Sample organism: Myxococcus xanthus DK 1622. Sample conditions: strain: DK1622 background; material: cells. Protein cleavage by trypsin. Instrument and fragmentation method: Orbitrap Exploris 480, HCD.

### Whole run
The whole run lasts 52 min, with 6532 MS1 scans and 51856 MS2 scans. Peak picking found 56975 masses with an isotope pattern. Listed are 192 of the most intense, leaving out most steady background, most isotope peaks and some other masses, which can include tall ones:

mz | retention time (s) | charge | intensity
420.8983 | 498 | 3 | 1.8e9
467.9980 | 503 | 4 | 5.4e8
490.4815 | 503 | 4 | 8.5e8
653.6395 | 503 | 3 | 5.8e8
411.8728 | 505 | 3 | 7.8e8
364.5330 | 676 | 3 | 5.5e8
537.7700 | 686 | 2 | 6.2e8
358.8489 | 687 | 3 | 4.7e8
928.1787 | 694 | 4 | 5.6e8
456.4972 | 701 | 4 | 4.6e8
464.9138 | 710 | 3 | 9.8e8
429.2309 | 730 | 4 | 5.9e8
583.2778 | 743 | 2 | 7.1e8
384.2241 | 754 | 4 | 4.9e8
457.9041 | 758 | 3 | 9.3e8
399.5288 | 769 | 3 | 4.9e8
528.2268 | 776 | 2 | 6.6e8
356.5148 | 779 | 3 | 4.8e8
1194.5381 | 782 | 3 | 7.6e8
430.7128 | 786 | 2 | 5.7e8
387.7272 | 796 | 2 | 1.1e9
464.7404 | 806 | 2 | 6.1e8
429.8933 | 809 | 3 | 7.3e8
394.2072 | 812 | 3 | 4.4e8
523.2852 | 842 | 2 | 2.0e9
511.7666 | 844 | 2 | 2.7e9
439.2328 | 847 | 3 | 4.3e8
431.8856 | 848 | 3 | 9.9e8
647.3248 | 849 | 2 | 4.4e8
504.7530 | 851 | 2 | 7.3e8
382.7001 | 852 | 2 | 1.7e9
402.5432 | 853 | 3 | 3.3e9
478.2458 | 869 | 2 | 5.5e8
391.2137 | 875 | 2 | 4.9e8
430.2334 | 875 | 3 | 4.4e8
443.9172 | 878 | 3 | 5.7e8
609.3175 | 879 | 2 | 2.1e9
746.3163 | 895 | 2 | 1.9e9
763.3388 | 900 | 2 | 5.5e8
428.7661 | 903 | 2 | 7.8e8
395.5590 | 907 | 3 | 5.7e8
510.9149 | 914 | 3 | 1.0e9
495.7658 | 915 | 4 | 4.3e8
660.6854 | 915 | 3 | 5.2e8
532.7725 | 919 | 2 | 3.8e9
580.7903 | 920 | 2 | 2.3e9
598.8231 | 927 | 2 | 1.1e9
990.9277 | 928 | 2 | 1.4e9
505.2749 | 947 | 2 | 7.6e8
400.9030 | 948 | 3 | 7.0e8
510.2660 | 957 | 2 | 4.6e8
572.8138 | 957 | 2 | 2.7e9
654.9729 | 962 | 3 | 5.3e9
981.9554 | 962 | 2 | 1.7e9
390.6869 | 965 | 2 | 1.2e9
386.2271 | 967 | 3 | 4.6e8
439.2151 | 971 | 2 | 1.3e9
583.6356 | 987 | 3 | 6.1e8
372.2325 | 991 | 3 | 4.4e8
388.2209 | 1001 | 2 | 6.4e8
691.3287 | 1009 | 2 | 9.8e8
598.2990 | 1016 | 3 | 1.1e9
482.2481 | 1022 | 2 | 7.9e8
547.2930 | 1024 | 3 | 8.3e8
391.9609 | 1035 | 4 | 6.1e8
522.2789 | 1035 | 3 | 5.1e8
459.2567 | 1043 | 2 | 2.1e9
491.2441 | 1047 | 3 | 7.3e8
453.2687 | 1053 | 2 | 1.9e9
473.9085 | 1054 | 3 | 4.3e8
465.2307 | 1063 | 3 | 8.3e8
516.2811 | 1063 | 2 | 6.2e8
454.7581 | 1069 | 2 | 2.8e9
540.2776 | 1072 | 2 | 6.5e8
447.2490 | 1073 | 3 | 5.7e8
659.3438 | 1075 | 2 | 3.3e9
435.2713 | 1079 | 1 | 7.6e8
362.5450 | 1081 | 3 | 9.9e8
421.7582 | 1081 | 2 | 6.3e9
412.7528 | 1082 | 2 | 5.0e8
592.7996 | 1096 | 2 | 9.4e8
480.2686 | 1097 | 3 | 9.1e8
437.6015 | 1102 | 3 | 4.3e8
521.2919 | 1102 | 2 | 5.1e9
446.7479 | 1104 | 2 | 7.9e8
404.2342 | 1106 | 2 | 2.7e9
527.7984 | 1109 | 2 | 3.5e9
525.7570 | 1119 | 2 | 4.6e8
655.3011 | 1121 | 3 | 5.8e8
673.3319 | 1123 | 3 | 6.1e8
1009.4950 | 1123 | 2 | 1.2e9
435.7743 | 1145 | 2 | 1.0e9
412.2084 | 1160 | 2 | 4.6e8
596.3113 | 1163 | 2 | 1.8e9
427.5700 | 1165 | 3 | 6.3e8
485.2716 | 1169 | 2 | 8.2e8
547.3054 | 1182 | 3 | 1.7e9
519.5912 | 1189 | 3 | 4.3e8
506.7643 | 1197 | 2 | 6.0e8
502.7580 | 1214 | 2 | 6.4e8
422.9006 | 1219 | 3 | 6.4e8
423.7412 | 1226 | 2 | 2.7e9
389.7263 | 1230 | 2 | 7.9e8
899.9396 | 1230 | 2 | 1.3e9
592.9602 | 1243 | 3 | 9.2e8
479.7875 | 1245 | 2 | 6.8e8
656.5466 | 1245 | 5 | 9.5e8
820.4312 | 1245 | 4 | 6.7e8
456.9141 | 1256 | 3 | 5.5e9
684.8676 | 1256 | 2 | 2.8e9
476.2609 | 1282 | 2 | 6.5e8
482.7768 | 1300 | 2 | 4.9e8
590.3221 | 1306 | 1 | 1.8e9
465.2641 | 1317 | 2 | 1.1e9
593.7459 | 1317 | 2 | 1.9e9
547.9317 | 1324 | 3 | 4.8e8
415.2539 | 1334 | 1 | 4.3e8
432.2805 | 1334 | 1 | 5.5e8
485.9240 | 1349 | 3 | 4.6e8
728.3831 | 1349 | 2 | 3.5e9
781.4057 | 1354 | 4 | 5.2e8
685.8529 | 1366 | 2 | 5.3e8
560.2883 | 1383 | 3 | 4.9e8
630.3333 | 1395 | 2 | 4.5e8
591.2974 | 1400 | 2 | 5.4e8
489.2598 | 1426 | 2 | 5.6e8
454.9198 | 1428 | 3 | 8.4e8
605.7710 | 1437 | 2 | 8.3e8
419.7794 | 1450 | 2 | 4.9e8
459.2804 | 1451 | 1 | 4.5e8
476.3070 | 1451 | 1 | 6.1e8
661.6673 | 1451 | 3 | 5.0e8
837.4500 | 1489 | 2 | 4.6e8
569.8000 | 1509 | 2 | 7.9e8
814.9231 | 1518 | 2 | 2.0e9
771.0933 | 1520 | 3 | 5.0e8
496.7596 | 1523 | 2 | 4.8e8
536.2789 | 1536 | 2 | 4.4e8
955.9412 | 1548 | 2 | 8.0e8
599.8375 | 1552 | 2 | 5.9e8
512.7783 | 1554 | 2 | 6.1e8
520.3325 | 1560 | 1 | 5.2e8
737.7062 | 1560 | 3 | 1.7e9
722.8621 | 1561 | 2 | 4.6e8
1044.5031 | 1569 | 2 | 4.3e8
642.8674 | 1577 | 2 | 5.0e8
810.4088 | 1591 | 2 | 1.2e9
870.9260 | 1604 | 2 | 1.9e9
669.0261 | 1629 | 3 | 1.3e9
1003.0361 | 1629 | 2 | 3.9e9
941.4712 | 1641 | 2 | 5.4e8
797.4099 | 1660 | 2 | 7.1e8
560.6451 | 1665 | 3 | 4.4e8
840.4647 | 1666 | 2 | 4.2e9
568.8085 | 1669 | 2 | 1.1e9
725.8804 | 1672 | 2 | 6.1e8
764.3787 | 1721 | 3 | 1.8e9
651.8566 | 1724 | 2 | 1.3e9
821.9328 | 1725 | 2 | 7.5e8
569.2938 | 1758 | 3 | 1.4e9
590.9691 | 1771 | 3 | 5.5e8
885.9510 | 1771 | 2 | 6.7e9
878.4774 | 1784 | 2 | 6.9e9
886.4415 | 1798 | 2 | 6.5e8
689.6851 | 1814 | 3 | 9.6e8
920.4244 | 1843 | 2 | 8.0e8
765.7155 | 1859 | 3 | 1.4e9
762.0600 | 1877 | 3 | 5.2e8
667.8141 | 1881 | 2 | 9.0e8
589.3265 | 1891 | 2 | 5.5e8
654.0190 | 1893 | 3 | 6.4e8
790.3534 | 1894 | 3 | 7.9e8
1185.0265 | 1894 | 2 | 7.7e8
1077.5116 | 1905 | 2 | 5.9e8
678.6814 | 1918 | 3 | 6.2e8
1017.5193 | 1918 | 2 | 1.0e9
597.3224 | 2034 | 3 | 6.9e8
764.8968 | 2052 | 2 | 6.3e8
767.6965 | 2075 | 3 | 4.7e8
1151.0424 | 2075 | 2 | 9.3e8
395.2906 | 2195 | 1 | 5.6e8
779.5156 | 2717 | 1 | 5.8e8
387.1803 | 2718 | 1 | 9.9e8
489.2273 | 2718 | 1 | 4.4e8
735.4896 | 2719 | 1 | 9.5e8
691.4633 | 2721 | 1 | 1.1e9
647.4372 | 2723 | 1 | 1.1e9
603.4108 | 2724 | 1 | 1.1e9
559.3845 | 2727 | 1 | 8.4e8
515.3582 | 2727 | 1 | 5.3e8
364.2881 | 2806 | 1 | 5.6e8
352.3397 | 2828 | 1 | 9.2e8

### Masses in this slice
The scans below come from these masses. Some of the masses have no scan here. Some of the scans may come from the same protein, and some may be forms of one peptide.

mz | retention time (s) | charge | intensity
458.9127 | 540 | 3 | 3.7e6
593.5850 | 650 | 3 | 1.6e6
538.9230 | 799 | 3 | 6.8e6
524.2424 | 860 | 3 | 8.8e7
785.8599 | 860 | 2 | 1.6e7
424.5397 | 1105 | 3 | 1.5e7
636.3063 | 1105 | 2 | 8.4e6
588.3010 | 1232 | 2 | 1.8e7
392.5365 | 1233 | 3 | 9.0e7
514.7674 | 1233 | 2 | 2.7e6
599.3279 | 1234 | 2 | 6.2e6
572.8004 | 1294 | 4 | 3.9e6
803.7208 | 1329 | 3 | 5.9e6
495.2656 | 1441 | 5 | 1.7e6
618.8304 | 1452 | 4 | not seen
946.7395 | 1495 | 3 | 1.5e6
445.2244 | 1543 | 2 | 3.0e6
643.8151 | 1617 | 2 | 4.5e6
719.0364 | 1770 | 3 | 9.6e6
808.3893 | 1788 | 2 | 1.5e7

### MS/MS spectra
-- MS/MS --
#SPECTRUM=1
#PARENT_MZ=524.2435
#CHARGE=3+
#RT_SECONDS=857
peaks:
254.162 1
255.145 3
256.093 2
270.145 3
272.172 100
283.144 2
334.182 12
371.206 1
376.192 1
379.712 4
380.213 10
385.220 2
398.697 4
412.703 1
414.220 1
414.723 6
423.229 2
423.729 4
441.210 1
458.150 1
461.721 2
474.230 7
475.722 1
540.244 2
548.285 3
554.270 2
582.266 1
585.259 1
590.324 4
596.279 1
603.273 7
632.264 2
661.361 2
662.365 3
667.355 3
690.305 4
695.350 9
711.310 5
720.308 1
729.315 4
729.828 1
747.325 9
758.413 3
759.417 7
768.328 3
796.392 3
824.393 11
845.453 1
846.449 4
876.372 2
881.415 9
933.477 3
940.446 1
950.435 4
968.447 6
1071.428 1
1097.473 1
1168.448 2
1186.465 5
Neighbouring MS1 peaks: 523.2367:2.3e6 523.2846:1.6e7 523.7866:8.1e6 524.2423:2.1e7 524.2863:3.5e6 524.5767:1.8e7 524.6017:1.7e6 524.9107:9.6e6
Matched peaks: y2 272.172, y4 474.230, y5 603.273, y6 690.305, y7 747.325, y8 876.372, y12 2+ 729.315, b3 385.220, b4 548.285, b5 695.350, b6 824.393, b6 2+ 412.703, b7 881.415, b7 2+ 441.210, b8 968.447, y2-H2O 254.162, y2-NH3 255.145, y5-H2O 585.259, y12-H2O 2+ 720.308, b8-H2O 950.435, b8-H2O 2+ 475.722, b9-H2O 2+ 540.244, a5 667.355, a8 940.446, DRYF internal 582.266, RYFE internal 596.279
Matches:
  IDRYFEGSESDPR - secure, 99%
Source protein: Molybdopterin oxidoreductase, iron-sulfur binding subunit (MXAN_6079, Q1CZF9)
Likely interfering peptide: LSSPATLNSR [z=2] - y3 376.192, y5 590.324, y6 661.361, y7 758.413, y8 845.453

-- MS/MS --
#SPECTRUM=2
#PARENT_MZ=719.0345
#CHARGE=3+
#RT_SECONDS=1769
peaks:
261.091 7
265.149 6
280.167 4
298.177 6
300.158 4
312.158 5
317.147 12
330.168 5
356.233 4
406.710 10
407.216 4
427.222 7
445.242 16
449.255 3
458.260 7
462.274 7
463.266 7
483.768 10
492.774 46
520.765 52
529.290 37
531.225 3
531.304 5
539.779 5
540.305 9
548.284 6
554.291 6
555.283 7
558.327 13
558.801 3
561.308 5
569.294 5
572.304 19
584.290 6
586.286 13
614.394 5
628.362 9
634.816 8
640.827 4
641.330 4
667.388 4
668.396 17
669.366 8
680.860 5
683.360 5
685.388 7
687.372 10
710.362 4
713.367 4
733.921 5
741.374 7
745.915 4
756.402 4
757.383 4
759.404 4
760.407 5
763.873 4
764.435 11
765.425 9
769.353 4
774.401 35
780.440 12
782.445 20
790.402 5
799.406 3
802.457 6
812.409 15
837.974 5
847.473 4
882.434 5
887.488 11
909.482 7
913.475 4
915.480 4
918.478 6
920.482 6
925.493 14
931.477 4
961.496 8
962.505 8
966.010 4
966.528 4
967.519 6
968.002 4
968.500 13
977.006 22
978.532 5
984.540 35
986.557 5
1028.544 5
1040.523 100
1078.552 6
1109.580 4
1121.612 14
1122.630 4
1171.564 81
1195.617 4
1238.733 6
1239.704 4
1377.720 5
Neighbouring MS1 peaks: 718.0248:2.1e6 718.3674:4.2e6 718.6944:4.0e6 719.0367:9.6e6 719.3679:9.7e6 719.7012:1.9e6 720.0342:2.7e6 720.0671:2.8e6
Matched peaks: y3 317.147, y4 445.242, y5 558.327, y6 687.372, y7 774.401, y8 887.488, y9 984.540, y9 2+ 492.774, b2 261.091, b6 741.374, b7 812.409, b7 2+ 406.710, b8 925.493, b9 1040.523, b9 2+ 520.765, b10 1171.564, b10 2+ 586.286, b11 2+ 634.816, b17 2+ 977.006, y9-H2O 966.528, y9-NH3 967.519, y9-H2O 2+ 483.768, b17-H2O 2+ 968.002, precursor-NH3 3+ 713.367, PLS-H2O internal 280.167, PLS internal 298.177, ALD internal 300.158, LSE-H2O internal 312.158, LSE internal 330.168, LKN internal 356.233, PLSE internal 427.222, SELK internal 458.260, PLSEL internal 540.305, PLSELK internal 668.396
Matches:
  MENRPLALDMPLSELKNPS - secure, 99%
Source protein: Molybdopterin oxidoreductase, iron-sulfur binding subunit (MXAN_6079, Q1CZF9)

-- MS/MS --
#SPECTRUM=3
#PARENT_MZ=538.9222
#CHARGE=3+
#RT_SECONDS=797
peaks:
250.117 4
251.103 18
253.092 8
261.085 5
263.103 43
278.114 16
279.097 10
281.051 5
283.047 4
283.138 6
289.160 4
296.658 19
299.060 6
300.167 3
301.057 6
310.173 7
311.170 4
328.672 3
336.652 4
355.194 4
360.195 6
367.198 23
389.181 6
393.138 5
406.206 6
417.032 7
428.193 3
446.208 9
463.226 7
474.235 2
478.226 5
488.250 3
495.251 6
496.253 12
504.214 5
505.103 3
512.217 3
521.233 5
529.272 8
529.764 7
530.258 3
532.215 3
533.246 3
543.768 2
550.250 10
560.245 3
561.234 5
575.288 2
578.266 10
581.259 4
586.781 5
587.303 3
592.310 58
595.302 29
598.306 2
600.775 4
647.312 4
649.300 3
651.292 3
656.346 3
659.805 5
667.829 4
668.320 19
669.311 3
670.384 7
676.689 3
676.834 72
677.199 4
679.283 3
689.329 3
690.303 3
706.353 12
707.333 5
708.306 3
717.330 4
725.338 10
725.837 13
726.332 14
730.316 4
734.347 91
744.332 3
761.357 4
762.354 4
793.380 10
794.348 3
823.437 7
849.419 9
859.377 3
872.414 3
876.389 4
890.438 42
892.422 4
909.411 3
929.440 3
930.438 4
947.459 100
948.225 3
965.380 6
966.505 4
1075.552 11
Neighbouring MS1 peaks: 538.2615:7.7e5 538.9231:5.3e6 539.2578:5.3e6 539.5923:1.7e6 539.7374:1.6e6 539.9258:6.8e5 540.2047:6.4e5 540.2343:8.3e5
Matched peaks: y2 310.173, y3 367.198, y5 592.310, y5 2+ 296.658, y6 706.353, y7 793.380, y8 890.438, y9 947.459, y9 2+ 474.235, y10 1075.552, y11 2+ 595.302, y12 2+ 676.834, y13 2+ 734.347, b2 263.103, b8 909.411, y4-NH3 478.226, y5-NH3 575.288, y6-NH3 689.329, y9-NH3 930.438, y10-H2O 2+ 529.272, y10-NH3 2+ 529.764, y12-H2O 2+ 667.829, y12-NH3 2+ 668.320, b6-NH3 708.306, b8-H2O 2+ 446.208, precursor-NH3 3+ 533.246, YN-CO internal 250.117, DY-CO internal 251.103, YN internal 278.114, DY internal 279.097, NKG internal 300.167, DYN internal 393.138, YNK internal 406.206, DYNK internal 521.233
Matches:
  FDYNKGPSNPQGYK - secure, 99%
Source protein: Molybdopterin oxidoreductase, iron-sulfur binding subunit (MXAN_6079, Q1CZF9)

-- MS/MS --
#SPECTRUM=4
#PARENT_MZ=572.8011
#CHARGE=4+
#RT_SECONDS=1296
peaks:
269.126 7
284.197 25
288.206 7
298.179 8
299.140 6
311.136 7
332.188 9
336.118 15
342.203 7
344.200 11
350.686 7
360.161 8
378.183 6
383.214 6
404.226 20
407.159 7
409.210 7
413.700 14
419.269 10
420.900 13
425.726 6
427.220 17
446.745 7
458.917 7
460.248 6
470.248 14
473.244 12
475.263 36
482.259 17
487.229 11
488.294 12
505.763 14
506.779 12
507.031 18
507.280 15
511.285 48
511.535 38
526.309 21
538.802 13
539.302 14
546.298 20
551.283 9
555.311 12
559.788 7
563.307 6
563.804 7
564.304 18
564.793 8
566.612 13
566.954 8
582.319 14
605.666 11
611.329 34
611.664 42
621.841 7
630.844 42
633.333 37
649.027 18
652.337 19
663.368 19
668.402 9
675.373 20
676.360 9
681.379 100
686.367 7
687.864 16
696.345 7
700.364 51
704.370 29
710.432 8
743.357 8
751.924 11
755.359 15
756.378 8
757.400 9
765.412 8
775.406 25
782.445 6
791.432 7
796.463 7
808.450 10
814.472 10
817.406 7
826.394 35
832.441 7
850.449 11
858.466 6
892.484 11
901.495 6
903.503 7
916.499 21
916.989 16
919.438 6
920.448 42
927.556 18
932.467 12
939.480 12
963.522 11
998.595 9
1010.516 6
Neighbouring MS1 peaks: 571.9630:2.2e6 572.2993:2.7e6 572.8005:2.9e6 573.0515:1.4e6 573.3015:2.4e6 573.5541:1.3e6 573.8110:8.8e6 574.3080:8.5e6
Matched peaks: y4 526.309, y5 663.368, y5 2+ 332.188, y6 791.432, y7 892.484, y7 2+ 446.745, y8 963.522, y8 2+ 482.259, y9 2+ 538.802, y10 2+ 582.319, y11 2+ 630.844, y11 3+ 420.900, y12 2+ 687.864, y12 3+ 458.917, y13 2+ 751.924, y14 2+ 808.450, y14 3+ 539.302, y16 2+ 916.499, y16 3+ 611.329, y17 3+ 649.027, y18 3+ 681.379, y18 4+ 511.285, b17 2+ 932.467, y11-H2O 2+ 621.841, b9-H2O 1010.516, PLSE internal 427.220, PLSELK internal 668.402, y18 4+ M+1 511.535, y16 3+ M+1 611.664
Matches:
  DMPLSELKNPSIATQHTLHR - secure, 99%
Source protein: Molybdopterin oxidoreductase, iron-sulfur binding subunit (MXAN_6079, Q1CZF9)

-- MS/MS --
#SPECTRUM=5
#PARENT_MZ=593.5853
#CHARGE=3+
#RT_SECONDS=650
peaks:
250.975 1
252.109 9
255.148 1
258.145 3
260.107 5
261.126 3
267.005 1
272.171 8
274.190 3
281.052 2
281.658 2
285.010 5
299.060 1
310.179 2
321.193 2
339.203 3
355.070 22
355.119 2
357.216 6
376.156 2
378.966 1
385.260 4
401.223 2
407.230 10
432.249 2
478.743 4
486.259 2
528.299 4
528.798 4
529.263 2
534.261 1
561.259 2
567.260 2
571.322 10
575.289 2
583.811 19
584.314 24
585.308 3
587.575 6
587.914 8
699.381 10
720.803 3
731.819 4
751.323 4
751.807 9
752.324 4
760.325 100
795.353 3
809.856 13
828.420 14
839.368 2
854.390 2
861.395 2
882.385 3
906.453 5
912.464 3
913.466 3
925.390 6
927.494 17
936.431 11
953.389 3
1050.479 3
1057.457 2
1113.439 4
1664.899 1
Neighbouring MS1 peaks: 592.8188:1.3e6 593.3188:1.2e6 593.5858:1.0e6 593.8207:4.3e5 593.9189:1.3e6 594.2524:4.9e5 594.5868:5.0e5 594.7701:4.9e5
Matched peaks: y2 310.179, y3 407.230, y4 567.260, y6 795.353, y7 882.385, y11 2+ 731.819, y12 2+ 760.325, y13 2+ 809.856, b2 260.107, y12-H2O 2+ 751.323, y12-NH3 2+ 751.807, precursor-H2O 3+ 587.575, precursor-NH3 3+ 587.914
Matches:
  C[Carbamidomethyl]VGTRYC[Carbamidomethyl]SNNC[Carbamidomethyl]PYK - secure, 99%
Source protein: Molybdopterin oxidoreductase, iron-sulfur binding subunit (MXAN_6079, Q1CZF9)
Likely interfering peptide: EKVEQGEIPR [z=2] - b2 258.145, y2 272.171, b3 357.216, y3 385.260, b4 486.259, y5 571.322, y6 699.381, y7 828.420, b8 913.466, y8 927.494

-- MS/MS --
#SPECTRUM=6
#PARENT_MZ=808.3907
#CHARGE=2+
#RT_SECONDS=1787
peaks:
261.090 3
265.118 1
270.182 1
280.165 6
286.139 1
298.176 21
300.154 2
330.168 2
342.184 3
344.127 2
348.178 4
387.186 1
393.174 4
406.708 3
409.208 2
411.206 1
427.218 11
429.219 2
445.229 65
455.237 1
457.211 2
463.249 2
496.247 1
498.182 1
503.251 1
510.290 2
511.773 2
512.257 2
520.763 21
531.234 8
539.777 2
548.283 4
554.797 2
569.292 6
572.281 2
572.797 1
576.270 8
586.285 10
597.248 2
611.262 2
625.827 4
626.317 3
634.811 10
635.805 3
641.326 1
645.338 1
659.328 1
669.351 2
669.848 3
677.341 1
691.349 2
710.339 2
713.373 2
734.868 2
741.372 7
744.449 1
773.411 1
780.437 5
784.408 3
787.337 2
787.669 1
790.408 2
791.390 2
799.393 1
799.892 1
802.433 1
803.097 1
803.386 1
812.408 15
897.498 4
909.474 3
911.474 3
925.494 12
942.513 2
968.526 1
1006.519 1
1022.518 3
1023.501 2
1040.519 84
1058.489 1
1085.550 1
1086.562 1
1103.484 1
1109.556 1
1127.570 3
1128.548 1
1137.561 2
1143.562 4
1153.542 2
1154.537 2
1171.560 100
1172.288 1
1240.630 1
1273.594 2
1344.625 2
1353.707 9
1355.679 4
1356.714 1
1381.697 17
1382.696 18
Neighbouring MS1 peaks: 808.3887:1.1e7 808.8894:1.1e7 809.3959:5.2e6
Relative to scan 2, this peptide measures about 539.31 Da lighter. Shared peaks include that scan's b7, b7 2+, b8, b9, b9 2+, b10, b10 2+ and b11 2+. Shifted by that mass: scan 2's y8 to 348.178 (y3 here), y9 to 445.229 (y4 here).
Matched peaks: y3 348.178, y4 445.229, y5 576.270, y10 1085.550, b2 261.090, b4 531.234, b6 741.372, b7 812.408, b7 2+ 406.708, b8 925.494, b8 2+ 463.249, b9 1040.519, b9 2+ 520.763, b10 1171.560, b10 2+ 586.285, b11 2+ 634.811, b12 1381.697, b12 2+ 691.349, b13 2+ 734.868, y3-H2O 330.168, y4-H2O 427.218, y12-H2O 2+ 669.351, b5-NH3 611.262, b9-NH3 1023.501, b10-H2O 1153.542, b10-NH3 1154.537, a6 713.373, a8 897.498, a10 1143.562, a12 1353.707, precursor-H2O 2+ 799.393, PLS-H2O internal 280.165, PLS internal 298.176, ALD internal 300.154, MPL internal 342.184, DMP internal 344.127, MPLS internal 429.219, LDMP internal 457.211, PLALD internal 510.290, y12-H2O 2+ M+1 669.848, precursor-H2O 2+ M+1 799.892, y10 M+1 1086.562, b12 M+1 1382.696
Matches:
  MENRPLALDMPLSE - secure, 99%
Source protein: Molybdopterin oxidoreductase, iron-sulfur binding subunit (MXAN_6079, Q1CZF9)

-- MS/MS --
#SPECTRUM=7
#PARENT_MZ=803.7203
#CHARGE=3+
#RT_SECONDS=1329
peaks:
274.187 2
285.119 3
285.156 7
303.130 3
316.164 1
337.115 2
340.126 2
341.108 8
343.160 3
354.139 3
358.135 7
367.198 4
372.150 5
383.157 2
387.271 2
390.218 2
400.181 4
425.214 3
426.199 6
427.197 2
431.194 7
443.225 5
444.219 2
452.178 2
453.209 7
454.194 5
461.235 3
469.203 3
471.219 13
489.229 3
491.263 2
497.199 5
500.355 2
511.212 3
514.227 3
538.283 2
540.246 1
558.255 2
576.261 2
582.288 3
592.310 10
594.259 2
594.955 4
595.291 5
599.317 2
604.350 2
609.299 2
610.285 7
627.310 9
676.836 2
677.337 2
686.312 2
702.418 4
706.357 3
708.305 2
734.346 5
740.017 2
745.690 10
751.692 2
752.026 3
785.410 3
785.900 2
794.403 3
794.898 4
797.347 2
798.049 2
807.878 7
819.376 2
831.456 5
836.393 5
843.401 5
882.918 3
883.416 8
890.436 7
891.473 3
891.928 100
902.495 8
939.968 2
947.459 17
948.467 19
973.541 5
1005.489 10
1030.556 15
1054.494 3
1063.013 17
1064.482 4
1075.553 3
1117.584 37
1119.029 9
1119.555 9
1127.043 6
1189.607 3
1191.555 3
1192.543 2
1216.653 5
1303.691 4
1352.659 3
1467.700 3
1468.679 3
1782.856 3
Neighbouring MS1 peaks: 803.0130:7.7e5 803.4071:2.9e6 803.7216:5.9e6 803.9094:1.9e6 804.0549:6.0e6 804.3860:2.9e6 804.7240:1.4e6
Against scan 3, the neutral mass is about 794.39 Da heavier. The peaks in common include that scan's y3, y5, y6, y8, y9, y10, y12 2+ and y13 2+.
Matched peaks: y3 367.198, y5 592.310, y6 706.357, y8 890.436, y9 947.459, y10 1075.553, y10 2+ 538.283, y11 1189.607, y12 1352.659, y12 2+ 676.836, y13 1467.700, y13 2+ 734.346, y14 2+ 807.878, y15 2+ 843.401, y16 1782.856, y16 2+ 891.928, y17 2+ 948.467, y18 2+ 1005.489, y19 2+ 1063.013, y20 2+ 1127.043, y20 3+ 751.692, b3 285.156, b4 400.181, b5 514.227, b6 627.310, y16-H2O 2+ 882.918, y16-NH3 2+ 883.416, y17-NH3 2+ 939.968, y19-NH3 2+ 1054.494, b4-NH3 383.157, b5-NH3 497.199, b6-H2O 609.299, b6-NH3 610.285, a6 599.317, precursor-NH3 3+ 798.049, PAF internal 316.164, VQD internal 343.160, QDN internal 358.135, SNPQ internal 427.197, PAFD internal 431.194, QDNL internal 471.219, PAFDY internal 594.259, y12 2+ M+1 677.337, y20 3+ M+1 752.026
Matches:
  GVQDNLPAFDYNKGPSNPQGYK - secure, 99%
Source protein: Molybdopterin oxidoreductase, iron-sulfur binding subunit (MXAN_6079, Q1CZF9)

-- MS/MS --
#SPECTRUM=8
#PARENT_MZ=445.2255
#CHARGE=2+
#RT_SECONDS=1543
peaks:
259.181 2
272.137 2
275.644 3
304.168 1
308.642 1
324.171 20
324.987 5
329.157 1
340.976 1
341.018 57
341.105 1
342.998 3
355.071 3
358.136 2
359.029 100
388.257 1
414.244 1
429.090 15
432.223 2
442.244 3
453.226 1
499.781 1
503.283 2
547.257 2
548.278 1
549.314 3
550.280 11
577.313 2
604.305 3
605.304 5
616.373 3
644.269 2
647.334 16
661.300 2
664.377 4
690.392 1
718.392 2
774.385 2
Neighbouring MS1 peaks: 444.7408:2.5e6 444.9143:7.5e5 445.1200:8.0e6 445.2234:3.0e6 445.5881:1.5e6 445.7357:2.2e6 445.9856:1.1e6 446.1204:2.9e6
Matched peaks: b3 304.168, b5 547.257, b6 661.300, b7 774.385, b6-NH3 644.269
Matches:
  FGVQDNLP - probable, 85%
  another sequence or form - outside chance, 15%
Source protein: Molybdopterin oxidoreductase, iron-sulfur binding subunit (MXAN_6079, Q1CZF9)

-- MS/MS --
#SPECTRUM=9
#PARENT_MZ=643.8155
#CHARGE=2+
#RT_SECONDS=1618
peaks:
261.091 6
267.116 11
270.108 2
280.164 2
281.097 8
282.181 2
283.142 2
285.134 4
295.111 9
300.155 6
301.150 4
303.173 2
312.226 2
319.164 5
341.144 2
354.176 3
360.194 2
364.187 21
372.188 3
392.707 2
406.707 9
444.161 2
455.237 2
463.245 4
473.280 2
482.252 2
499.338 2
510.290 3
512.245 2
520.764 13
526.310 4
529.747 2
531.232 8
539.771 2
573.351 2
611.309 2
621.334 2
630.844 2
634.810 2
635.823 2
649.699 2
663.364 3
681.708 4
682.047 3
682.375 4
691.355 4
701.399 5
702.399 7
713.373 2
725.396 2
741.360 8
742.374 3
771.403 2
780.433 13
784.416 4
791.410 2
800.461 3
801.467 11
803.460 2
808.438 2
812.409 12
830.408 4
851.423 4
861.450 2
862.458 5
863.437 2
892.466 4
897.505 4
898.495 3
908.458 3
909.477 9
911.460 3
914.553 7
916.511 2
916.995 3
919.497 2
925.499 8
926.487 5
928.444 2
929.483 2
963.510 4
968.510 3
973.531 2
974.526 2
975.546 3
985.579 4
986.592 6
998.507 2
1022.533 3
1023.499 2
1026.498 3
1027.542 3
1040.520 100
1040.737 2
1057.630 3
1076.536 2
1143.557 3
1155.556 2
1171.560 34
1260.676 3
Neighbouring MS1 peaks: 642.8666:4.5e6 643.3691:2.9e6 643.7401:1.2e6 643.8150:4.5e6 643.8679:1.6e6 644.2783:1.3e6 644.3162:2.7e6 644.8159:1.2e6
Compared with scan 6, this peptide measures about 329.15 Da lighter. Recurring here: that scan's b4, b7, b7 2+, b8, b8 2+, b9, b9 2+ and b10.
Matched peaks: b2 261.091, b4 531.232, b7 812.409, b7 2+ 406.707, b8 925.499, b8 2+ 463.245, b9 1040.520, b9 2+ 520.764, b10 1171.560, b8-NH3 908.458, b9-NH3 1023.499, b9-NH3 2+ 512.245, a7 784.416, precursor-H2O 2+ 634.810, PLA internal 282.181, ALD internal 300.155, PLALD internal 510.290
Matches:
  MENRPLALDMP - secure, 99%
Source protein: Molybdopterin oxidoreductase, iron-sulfur binding subunit (MXAN_6079, Q1CZF9)

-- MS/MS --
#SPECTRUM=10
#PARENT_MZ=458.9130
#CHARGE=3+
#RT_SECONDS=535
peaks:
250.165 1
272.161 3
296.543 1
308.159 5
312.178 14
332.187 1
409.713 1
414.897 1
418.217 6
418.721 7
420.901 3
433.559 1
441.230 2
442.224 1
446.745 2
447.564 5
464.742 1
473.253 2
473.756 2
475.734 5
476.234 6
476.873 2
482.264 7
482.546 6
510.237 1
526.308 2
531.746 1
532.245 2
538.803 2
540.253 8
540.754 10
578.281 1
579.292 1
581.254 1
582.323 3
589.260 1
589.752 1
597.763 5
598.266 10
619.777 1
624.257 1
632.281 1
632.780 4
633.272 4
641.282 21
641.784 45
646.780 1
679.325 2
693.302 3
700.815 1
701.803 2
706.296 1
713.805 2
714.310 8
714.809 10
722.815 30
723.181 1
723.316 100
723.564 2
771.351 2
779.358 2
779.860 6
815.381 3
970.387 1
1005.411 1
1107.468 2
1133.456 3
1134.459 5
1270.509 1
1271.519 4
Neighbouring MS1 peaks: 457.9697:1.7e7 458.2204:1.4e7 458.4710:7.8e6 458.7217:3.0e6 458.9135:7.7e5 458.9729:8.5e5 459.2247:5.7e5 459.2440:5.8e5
Relative to scan 4, this peptide measures about 913.46 Da lighter. The peaks in common include scan 4's y4, y5 2+, y7 2+, y8 2+, y9 2+, y10 2+ and y11 3+. Shifted by that mass, divided by the ion's charge: scan 4's b17 2+ to 475.734 (b9 2+ here).
Matched peaks: y2 312.178, y4 526.308, y5 2+ 332.187, y7 2+ 446.745, y8 2+ 482.264, y9 2+ 538.803, y10 2+ 582.323, y11 3+ 420.901, b9 2+ 475.734, y8-H2O 2+ 473.253, y8-NH3 2+ 473.756
Matches:
  NPSIATQHTLHR - probable, 90%
Source protein: Molybdopterin oxidoreductase, iron-sulfur binding subunit (MXAN_6079, Q1CZF9)

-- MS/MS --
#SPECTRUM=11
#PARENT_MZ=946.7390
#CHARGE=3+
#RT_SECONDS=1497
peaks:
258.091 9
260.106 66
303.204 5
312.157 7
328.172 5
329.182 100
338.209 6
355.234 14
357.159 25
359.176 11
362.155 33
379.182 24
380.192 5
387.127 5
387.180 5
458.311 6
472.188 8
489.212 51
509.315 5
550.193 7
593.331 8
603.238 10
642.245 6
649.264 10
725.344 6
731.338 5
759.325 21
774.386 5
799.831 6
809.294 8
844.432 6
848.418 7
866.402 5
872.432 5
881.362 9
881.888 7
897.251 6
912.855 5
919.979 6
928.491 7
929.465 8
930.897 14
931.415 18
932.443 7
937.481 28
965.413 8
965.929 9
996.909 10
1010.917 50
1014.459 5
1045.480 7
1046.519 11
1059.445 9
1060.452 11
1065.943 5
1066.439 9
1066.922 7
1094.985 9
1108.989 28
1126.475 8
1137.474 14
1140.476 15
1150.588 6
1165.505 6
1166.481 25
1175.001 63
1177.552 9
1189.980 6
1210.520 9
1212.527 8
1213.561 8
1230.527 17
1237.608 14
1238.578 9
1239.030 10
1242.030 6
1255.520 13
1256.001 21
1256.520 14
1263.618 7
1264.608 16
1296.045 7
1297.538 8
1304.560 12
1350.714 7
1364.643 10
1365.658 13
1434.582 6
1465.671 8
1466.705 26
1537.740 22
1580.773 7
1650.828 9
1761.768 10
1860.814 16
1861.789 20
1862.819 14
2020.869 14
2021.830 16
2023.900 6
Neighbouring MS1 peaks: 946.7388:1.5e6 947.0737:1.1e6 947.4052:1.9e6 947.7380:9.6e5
Matched peaks: y3 329.182, y4 489.212, y9 1137.474, y15 1861.789, y15 2+ 931.415, y16 2021.830, y18 2+ 1126.475, y19 2+ 1175.001, y20 2+ 1239.030, y21 2+ 1304.560, b3 362.155, b20 2+ 1255.520, y3-NH3 312.157, y4-NH3 472.188, y20-NH3 2+ 1230.527, y21-NH3 2+ 1296.045, b9-NH3 1059.445, b19-H2O 2+ 1166.481, PVM internal 328.172, MQP internal 357.159, VMQ internal 359.176, PC[Carbamidomethyl]EY internal 550.193, PC[Carbamidomethyl]EYV internal 649.264, PC[Carbamidomethyl]EYVC[Carbamidomethyl] internal 809.294, b9-NH3 M+1 1060.452
Matches:
  MVMQPVMC[Carbamidomethyl]VHC[Carbamidomethyl]EKAPC[Carbamidomethyl]EYVC[Carbamidomethyl]PVN - secure, 99%
Source protein: Molybdopterin oxidoreductase, iron-sulfur binding subunit (MXAN_6079, Q1CZF9)

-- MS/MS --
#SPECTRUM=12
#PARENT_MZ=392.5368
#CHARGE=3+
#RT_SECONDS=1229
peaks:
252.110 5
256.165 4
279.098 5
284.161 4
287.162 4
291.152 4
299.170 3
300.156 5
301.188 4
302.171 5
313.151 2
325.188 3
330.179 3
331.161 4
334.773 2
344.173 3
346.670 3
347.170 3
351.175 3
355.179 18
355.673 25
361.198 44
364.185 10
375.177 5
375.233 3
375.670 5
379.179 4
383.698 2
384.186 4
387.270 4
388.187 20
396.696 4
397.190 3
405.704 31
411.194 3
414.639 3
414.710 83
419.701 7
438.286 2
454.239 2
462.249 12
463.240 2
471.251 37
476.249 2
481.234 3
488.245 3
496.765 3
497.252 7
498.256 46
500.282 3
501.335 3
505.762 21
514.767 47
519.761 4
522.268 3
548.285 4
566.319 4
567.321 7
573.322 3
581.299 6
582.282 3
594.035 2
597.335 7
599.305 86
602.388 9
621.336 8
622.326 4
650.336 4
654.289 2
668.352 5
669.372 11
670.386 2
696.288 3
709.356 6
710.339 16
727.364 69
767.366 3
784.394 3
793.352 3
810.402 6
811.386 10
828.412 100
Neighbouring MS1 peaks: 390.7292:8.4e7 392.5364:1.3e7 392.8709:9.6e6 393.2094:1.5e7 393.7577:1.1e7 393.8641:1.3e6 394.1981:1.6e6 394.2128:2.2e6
Matched peaks: y2 361.198, y3 498.256, y4 599.305, y4 2+ 300.156, y5 727.364, y5 2+ 364.185, y6 828.412, y6 2+ 414.710, y7 2+ 471.251, y8 2+ 514.767, y2-NH3 344.173, y3-NH3 481.234, y4-H2O 581.299, y4-NH3 582.282, y4-H2O 2+ 291.152, y5-H2O 709.356, y5-NH3 710.339, y5-H2O 2+ 355.179, y5-NH3 2+ 355.673, y6-H2O 810.402, y6-NH3 811.386, y6-H2O 2+ 405.704, y7-H2O 2+ 462.249, y8-H2O 2+ 505.762, b3-H2O 330.179, SLT-H2O internal 284.161, SLT internal 302.171, TQT-H2O internal 313.151, TQT internal 331.161
Matches:
  FSLTQTHWR - secure, 99%
Source protein: Molybdopterin oxidoreductase, iron-sulfur binding subunit (MXAN_6079, Q1CZF9)

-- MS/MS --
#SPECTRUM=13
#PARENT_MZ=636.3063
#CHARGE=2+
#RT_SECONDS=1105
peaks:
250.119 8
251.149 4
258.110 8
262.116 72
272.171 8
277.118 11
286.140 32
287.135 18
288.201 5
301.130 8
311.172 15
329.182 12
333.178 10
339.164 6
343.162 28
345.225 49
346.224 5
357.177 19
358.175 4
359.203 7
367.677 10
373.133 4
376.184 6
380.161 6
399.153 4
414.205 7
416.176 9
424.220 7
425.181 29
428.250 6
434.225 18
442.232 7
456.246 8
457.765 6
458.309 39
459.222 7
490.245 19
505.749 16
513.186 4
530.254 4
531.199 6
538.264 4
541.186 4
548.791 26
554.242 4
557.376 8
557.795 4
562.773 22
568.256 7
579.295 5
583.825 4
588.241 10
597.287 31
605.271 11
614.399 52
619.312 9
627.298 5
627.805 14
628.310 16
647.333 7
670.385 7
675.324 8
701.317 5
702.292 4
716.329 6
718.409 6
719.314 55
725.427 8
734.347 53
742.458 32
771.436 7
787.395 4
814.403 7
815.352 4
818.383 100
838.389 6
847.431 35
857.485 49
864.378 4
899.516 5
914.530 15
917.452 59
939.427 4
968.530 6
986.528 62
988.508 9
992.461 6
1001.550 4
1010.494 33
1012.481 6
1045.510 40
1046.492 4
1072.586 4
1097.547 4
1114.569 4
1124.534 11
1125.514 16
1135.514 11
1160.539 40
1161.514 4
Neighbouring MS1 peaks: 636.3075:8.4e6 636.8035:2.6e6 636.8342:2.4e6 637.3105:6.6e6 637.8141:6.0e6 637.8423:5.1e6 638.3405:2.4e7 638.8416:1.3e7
Matched peaks: y3 333.178, y4 434.225, y5 597.287, y6 734.347, y6 2+ 367.677, y7 847.431, y7 2+ 424.220, y8 1010.494, y9 1124.534, y9 2+ 562.773, b2 262.116, b3 425.181, b4 538.264, b5 675.324, b6 838.389, b7 939.427, y6-H2O 716.329, b8-H2O 992.461, b9-H2O 2+ 554.242, a5 647.333, precursor-H2O 2+ 627.298
Matches:
  FNYLHYTADK - secure, 99%
Source protein: Molybdopterin oxidoreductase, iron-sulfur binding subunit (MXAN_6079, Q1CZF9)
Likely interfering peptide: TGQEDQGVIGLR [z=2] - b3 287.135, y2 288.201, y3 345.225, b4 416.176, y4 458.309, y5 557.376, y6 614.399, y7 742.458, b8 815.352, y8 857.485, y9 986.528

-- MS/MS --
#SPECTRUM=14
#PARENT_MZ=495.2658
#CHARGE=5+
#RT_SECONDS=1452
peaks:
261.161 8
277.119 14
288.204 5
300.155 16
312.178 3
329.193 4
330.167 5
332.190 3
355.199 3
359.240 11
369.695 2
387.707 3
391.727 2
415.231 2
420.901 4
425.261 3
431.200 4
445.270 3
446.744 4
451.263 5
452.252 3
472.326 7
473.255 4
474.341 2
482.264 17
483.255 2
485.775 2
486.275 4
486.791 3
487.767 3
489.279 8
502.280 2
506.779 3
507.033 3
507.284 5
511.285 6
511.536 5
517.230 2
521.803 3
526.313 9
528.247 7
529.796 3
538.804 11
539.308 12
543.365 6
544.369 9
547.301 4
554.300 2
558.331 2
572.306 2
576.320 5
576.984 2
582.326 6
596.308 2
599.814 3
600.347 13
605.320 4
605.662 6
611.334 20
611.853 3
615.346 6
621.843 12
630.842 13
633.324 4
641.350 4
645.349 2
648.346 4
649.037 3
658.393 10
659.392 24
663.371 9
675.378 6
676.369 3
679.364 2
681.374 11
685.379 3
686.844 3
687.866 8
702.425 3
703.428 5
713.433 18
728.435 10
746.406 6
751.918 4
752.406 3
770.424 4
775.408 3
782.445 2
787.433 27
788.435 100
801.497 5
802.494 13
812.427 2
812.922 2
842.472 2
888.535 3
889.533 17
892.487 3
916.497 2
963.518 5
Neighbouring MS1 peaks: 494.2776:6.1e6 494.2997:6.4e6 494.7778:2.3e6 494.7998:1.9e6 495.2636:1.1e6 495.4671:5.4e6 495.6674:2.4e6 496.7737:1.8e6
Relative to scan 4, the neutral mass is about 184.12 Da heavier. Shared peaks include that scan's y11 3+, y12 2+, y13 2+, y14 3+, y16 2+, y16 3+, y17 3+ and y18 3+.
Matched peaks: y2 312.178, y3 425.261, y4 526.313, y5 663.371, y5 2+ 332.190, y7 892.487, y7 2+ 446.744, y8 963.518, y8 2+ 482.264, y9 2+ 538.804, y10 2+ 582.326, y11 2+ 630.842, y11 3+ 420.901, y12 2+ 687.866, y13 2+ 751.918, y14 3+ 539.308, y16 2+ 916.497, y16 3+ 611.334, y17 3+ 649.037, y18 3+ 681.374, b3 300.155, b4 431.200, b5 528.247, y6-NH3 2+ 387.707, y8-H2O 2+ 473.255, y9-H2O 2+ 529.796, y11-H2O 2+ 621.843, y12-NH3 2+ 679.364, b14-H2O 2+ 746.406, LSE internal 330.167
Matches:
  ALDMPLSELKNPSIATQHTLHR - secure, 99%
Source protein: Molybdopterin oxidoreductase, iron-sulfur binding subunit (MXAN_6079, Q1CZF9)

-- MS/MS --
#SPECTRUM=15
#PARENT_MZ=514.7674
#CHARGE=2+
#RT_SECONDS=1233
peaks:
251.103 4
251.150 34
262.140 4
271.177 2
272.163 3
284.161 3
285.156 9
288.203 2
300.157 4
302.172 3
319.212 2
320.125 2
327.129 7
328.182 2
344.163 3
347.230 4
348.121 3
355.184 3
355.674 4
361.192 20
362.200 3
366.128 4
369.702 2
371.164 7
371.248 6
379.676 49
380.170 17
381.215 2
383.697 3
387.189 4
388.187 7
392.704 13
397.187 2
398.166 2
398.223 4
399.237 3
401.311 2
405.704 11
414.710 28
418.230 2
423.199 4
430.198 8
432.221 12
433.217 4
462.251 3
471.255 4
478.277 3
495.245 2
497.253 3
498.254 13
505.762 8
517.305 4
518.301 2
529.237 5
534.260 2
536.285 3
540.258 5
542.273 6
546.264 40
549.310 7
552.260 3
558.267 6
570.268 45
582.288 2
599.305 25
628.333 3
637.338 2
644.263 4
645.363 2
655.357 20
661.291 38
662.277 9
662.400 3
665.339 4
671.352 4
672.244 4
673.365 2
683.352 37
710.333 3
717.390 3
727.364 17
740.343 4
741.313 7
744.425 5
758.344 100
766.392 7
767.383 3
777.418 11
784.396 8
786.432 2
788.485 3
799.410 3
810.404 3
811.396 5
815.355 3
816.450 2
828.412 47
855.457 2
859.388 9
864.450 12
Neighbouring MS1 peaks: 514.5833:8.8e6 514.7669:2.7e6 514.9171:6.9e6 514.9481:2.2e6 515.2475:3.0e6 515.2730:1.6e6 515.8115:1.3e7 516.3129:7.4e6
Compared with scan 12, this peptide measures about 147.07 Da lighter. Recurring here: that scan's y3, y4, y4 2+, y5, y6, y6 2+ and y7 2+.
Matched peaks: y3 498.254, y4 599.305, y4 2+ 300.157, y5 727.364, y6 828.412, y6 2+ 414.710, y7 2+ 471.255, b3 302.172, y5-NH3 710.333, y5-H2O 2+ 355.184, y5-NH3 2+ 355.674, y6-H2O 810.404, y6-H2O 2+ 405.704, y7-H2O 2+ 462.251, b3-H2O 284.161, precursor-H2O 2+ 505.762
Matches:
  SLTQTHWR - secure, 99%
Source protein: Molybdopterin oxidoreductase, iron-sulfur binding subunit (MXAN_6079, Q1CZF9)

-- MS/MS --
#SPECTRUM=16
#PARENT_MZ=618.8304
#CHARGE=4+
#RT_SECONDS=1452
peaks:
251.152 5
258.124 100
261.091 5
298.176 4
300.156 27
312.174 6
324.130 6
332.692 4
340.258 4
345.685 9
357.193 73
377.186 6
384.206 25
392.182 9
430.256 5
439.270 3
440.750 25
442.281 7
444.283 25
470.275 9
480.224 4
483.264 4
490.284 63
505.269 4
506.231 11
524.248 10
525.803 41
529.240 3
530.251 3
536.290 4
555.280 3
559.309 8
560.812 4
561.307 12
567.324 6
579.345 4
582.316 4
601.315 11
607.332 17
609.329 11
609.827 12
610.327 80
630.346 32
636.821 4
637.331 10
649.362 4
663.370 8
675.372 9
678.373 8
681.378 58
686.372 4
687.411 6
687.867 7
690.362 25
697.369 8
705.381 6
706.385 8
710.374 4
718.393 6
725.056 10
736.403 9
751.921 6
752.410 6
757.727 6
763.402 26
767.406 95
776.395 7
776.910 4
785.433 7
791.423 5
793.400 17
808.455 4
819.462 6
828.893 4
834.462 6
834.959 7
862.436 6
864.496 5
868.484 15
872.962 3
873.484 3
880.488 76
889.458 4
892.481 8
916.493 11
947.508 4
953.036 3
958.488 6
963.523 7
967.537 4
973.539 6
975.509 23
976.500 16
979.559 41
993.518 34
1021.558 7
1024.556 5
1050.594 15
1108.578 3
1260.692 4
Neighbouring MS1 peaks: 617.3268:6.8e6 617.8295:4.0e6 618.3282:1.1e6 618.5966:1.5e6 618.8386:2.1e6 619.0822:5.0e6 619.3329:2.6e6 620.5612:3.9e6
Same neutral mass as scan 14, at another charge and at about the same time. Shared peaks include scan 14's y5, y7, y8, y10 2+, y12 2+, y13 2+, y16 2+ and y18 3+.
Matched peaks: y2 312.174, y5 663.370, y6 791.423, y7 892.481, y8 963.523, y10 2+ 582.316, y11 1260.692, y12 2+ 687.867, y13 2+ 751.921, y14 2+ 808.455, y15 2+ 872.962, y16 2+ 916.493, y18 2+ 1021.558, y18 3+ 681.378, y19 3+ 725.056, y20 3+ 763.402, b3 300.156
Matches:
  ALDMPLSELKNPSIATQHTLHR - probable, 90%
Source protein: Molybdopterin oxidoreductase, iron-sulfur binding subunit (MXAN_6079, Q1CZF9)

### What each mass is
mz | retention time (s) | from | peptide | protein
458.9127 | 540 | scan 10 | NPSIATQHTLHR | Molybdopterin oxidoreductase, iron-sulfur binding subunit (Q1CZF9)
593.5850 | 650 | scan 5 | C[Carbamidomethyl]VGTRYC[Carbamidomethyl]SNNC[Carbamidomethyl]PYK | Molybdopterin oxidoreductase, iron-sulfur binding subunit (Q1CZF9)
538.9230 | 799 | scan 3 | FDYNKGPSNPQGYK | Molybdopterin oxidoreductase, iron-sulfur binding subunit (Q1CZF9)
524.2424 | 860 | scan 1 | IDRYFEGSESDPR | Molybdopterin oxidoreductase, iron-sulfur binding subunit (Q1CZF9)
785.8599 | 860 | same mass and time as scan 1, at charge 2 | IDRYFEGSESDPR | Molybdopterin oxidoreductase, iron-sulfur binding subunit (Q1CZF9)
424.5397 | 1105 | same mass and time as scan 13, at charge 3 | FNYLHYTADK | Molybdopterin oxidoreductase, iron-sulfur binding subunit (Q1CZF9)
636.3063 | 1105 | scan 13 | FNYLHYTADK | Molybdopterin oxidoreductase, iron-sulfur binding subunit (Q1CZF9)
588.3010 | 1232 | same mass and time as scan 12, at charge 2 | FSLTQTHWR | Molybdopterin oxidoreductase, iron-sulfur binding subunit (Q1CZF9)
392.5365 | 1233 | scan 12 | FSLTQTHWR | Molybdopterin oxidoreductase, iron-sulfur binding subunit (Q1CZF9)
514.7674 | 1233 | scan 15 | SLTQTHWR | Molybdopterin oxidoreductase, iron-sulfur binding subunit (Q1CZF9)
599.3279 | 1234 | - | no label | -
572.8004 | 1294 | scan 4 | DMPLSELKNPSIATQHTLHR | Molybdopterin oxidoreductase, iron-sulfur binding subunit (Q1CZF9)
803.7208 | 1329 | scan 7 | GVQDNLPAFDYNKGPSNPQGYK | Molybdopterin oxidoreductase, iron-sulfur binding subunit (Q1CZF9)
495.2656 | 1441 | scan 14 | ALDMPLSELKNPSIATQHTLHR | Molybdopterin oxidoreductase, iron-sulfur binding subunit (Q1CZF9)
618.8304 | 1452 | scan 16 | ALDMPLSELKNPSIATQHTLHR | Molybdopterin oxidoreductase, iron-sulfur binding subunit (Q1CZF9)
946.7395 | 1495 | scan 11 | MVMQPVMC[Carbamidomethyl]VHC[Carbamidomethyl]EKAPC[Carbamidomethyl]EYVC[Carbamidomethyl]PVN | Molybdopterin oxidoreductase, iron-sulfur binding subunit (Q1CZF9)
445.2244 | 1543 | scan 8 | FGVQDNLP | Molybdopterin oxidoreductase, iron-sulfur binding subunit (Q1CZF9)
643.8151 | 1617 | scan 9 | MENRPLALDMP | Molybdopterin oxidoreductase, iron-sulfur binding subunit (Q1CZF9)
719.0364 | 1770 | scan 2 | MENRPLALDMPLSELKNPS | Molybdopterin oxidoreductase, iron-sulfur binding subunit (Q1CZF9)
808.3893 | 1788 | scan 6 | MENRPLALDMPLSE | Molybdopterin oxidoreductase, iron-sulfur binding subunit (Q1CZF9)

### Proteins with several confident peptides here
- Scans 1, 2, 3, 4, 5, 6, 7, 8, 9, 10, 11, 12, 13, 14, 15 and 16: 15 peptides of Molybdopterin oxidoreductase, iron-sulfur binding subunit (MXAN_6079, Q1CZF9). These scans cover residues 754-790, 797-819, 864-899, 916-929 and 933-942 of its 1064 residues.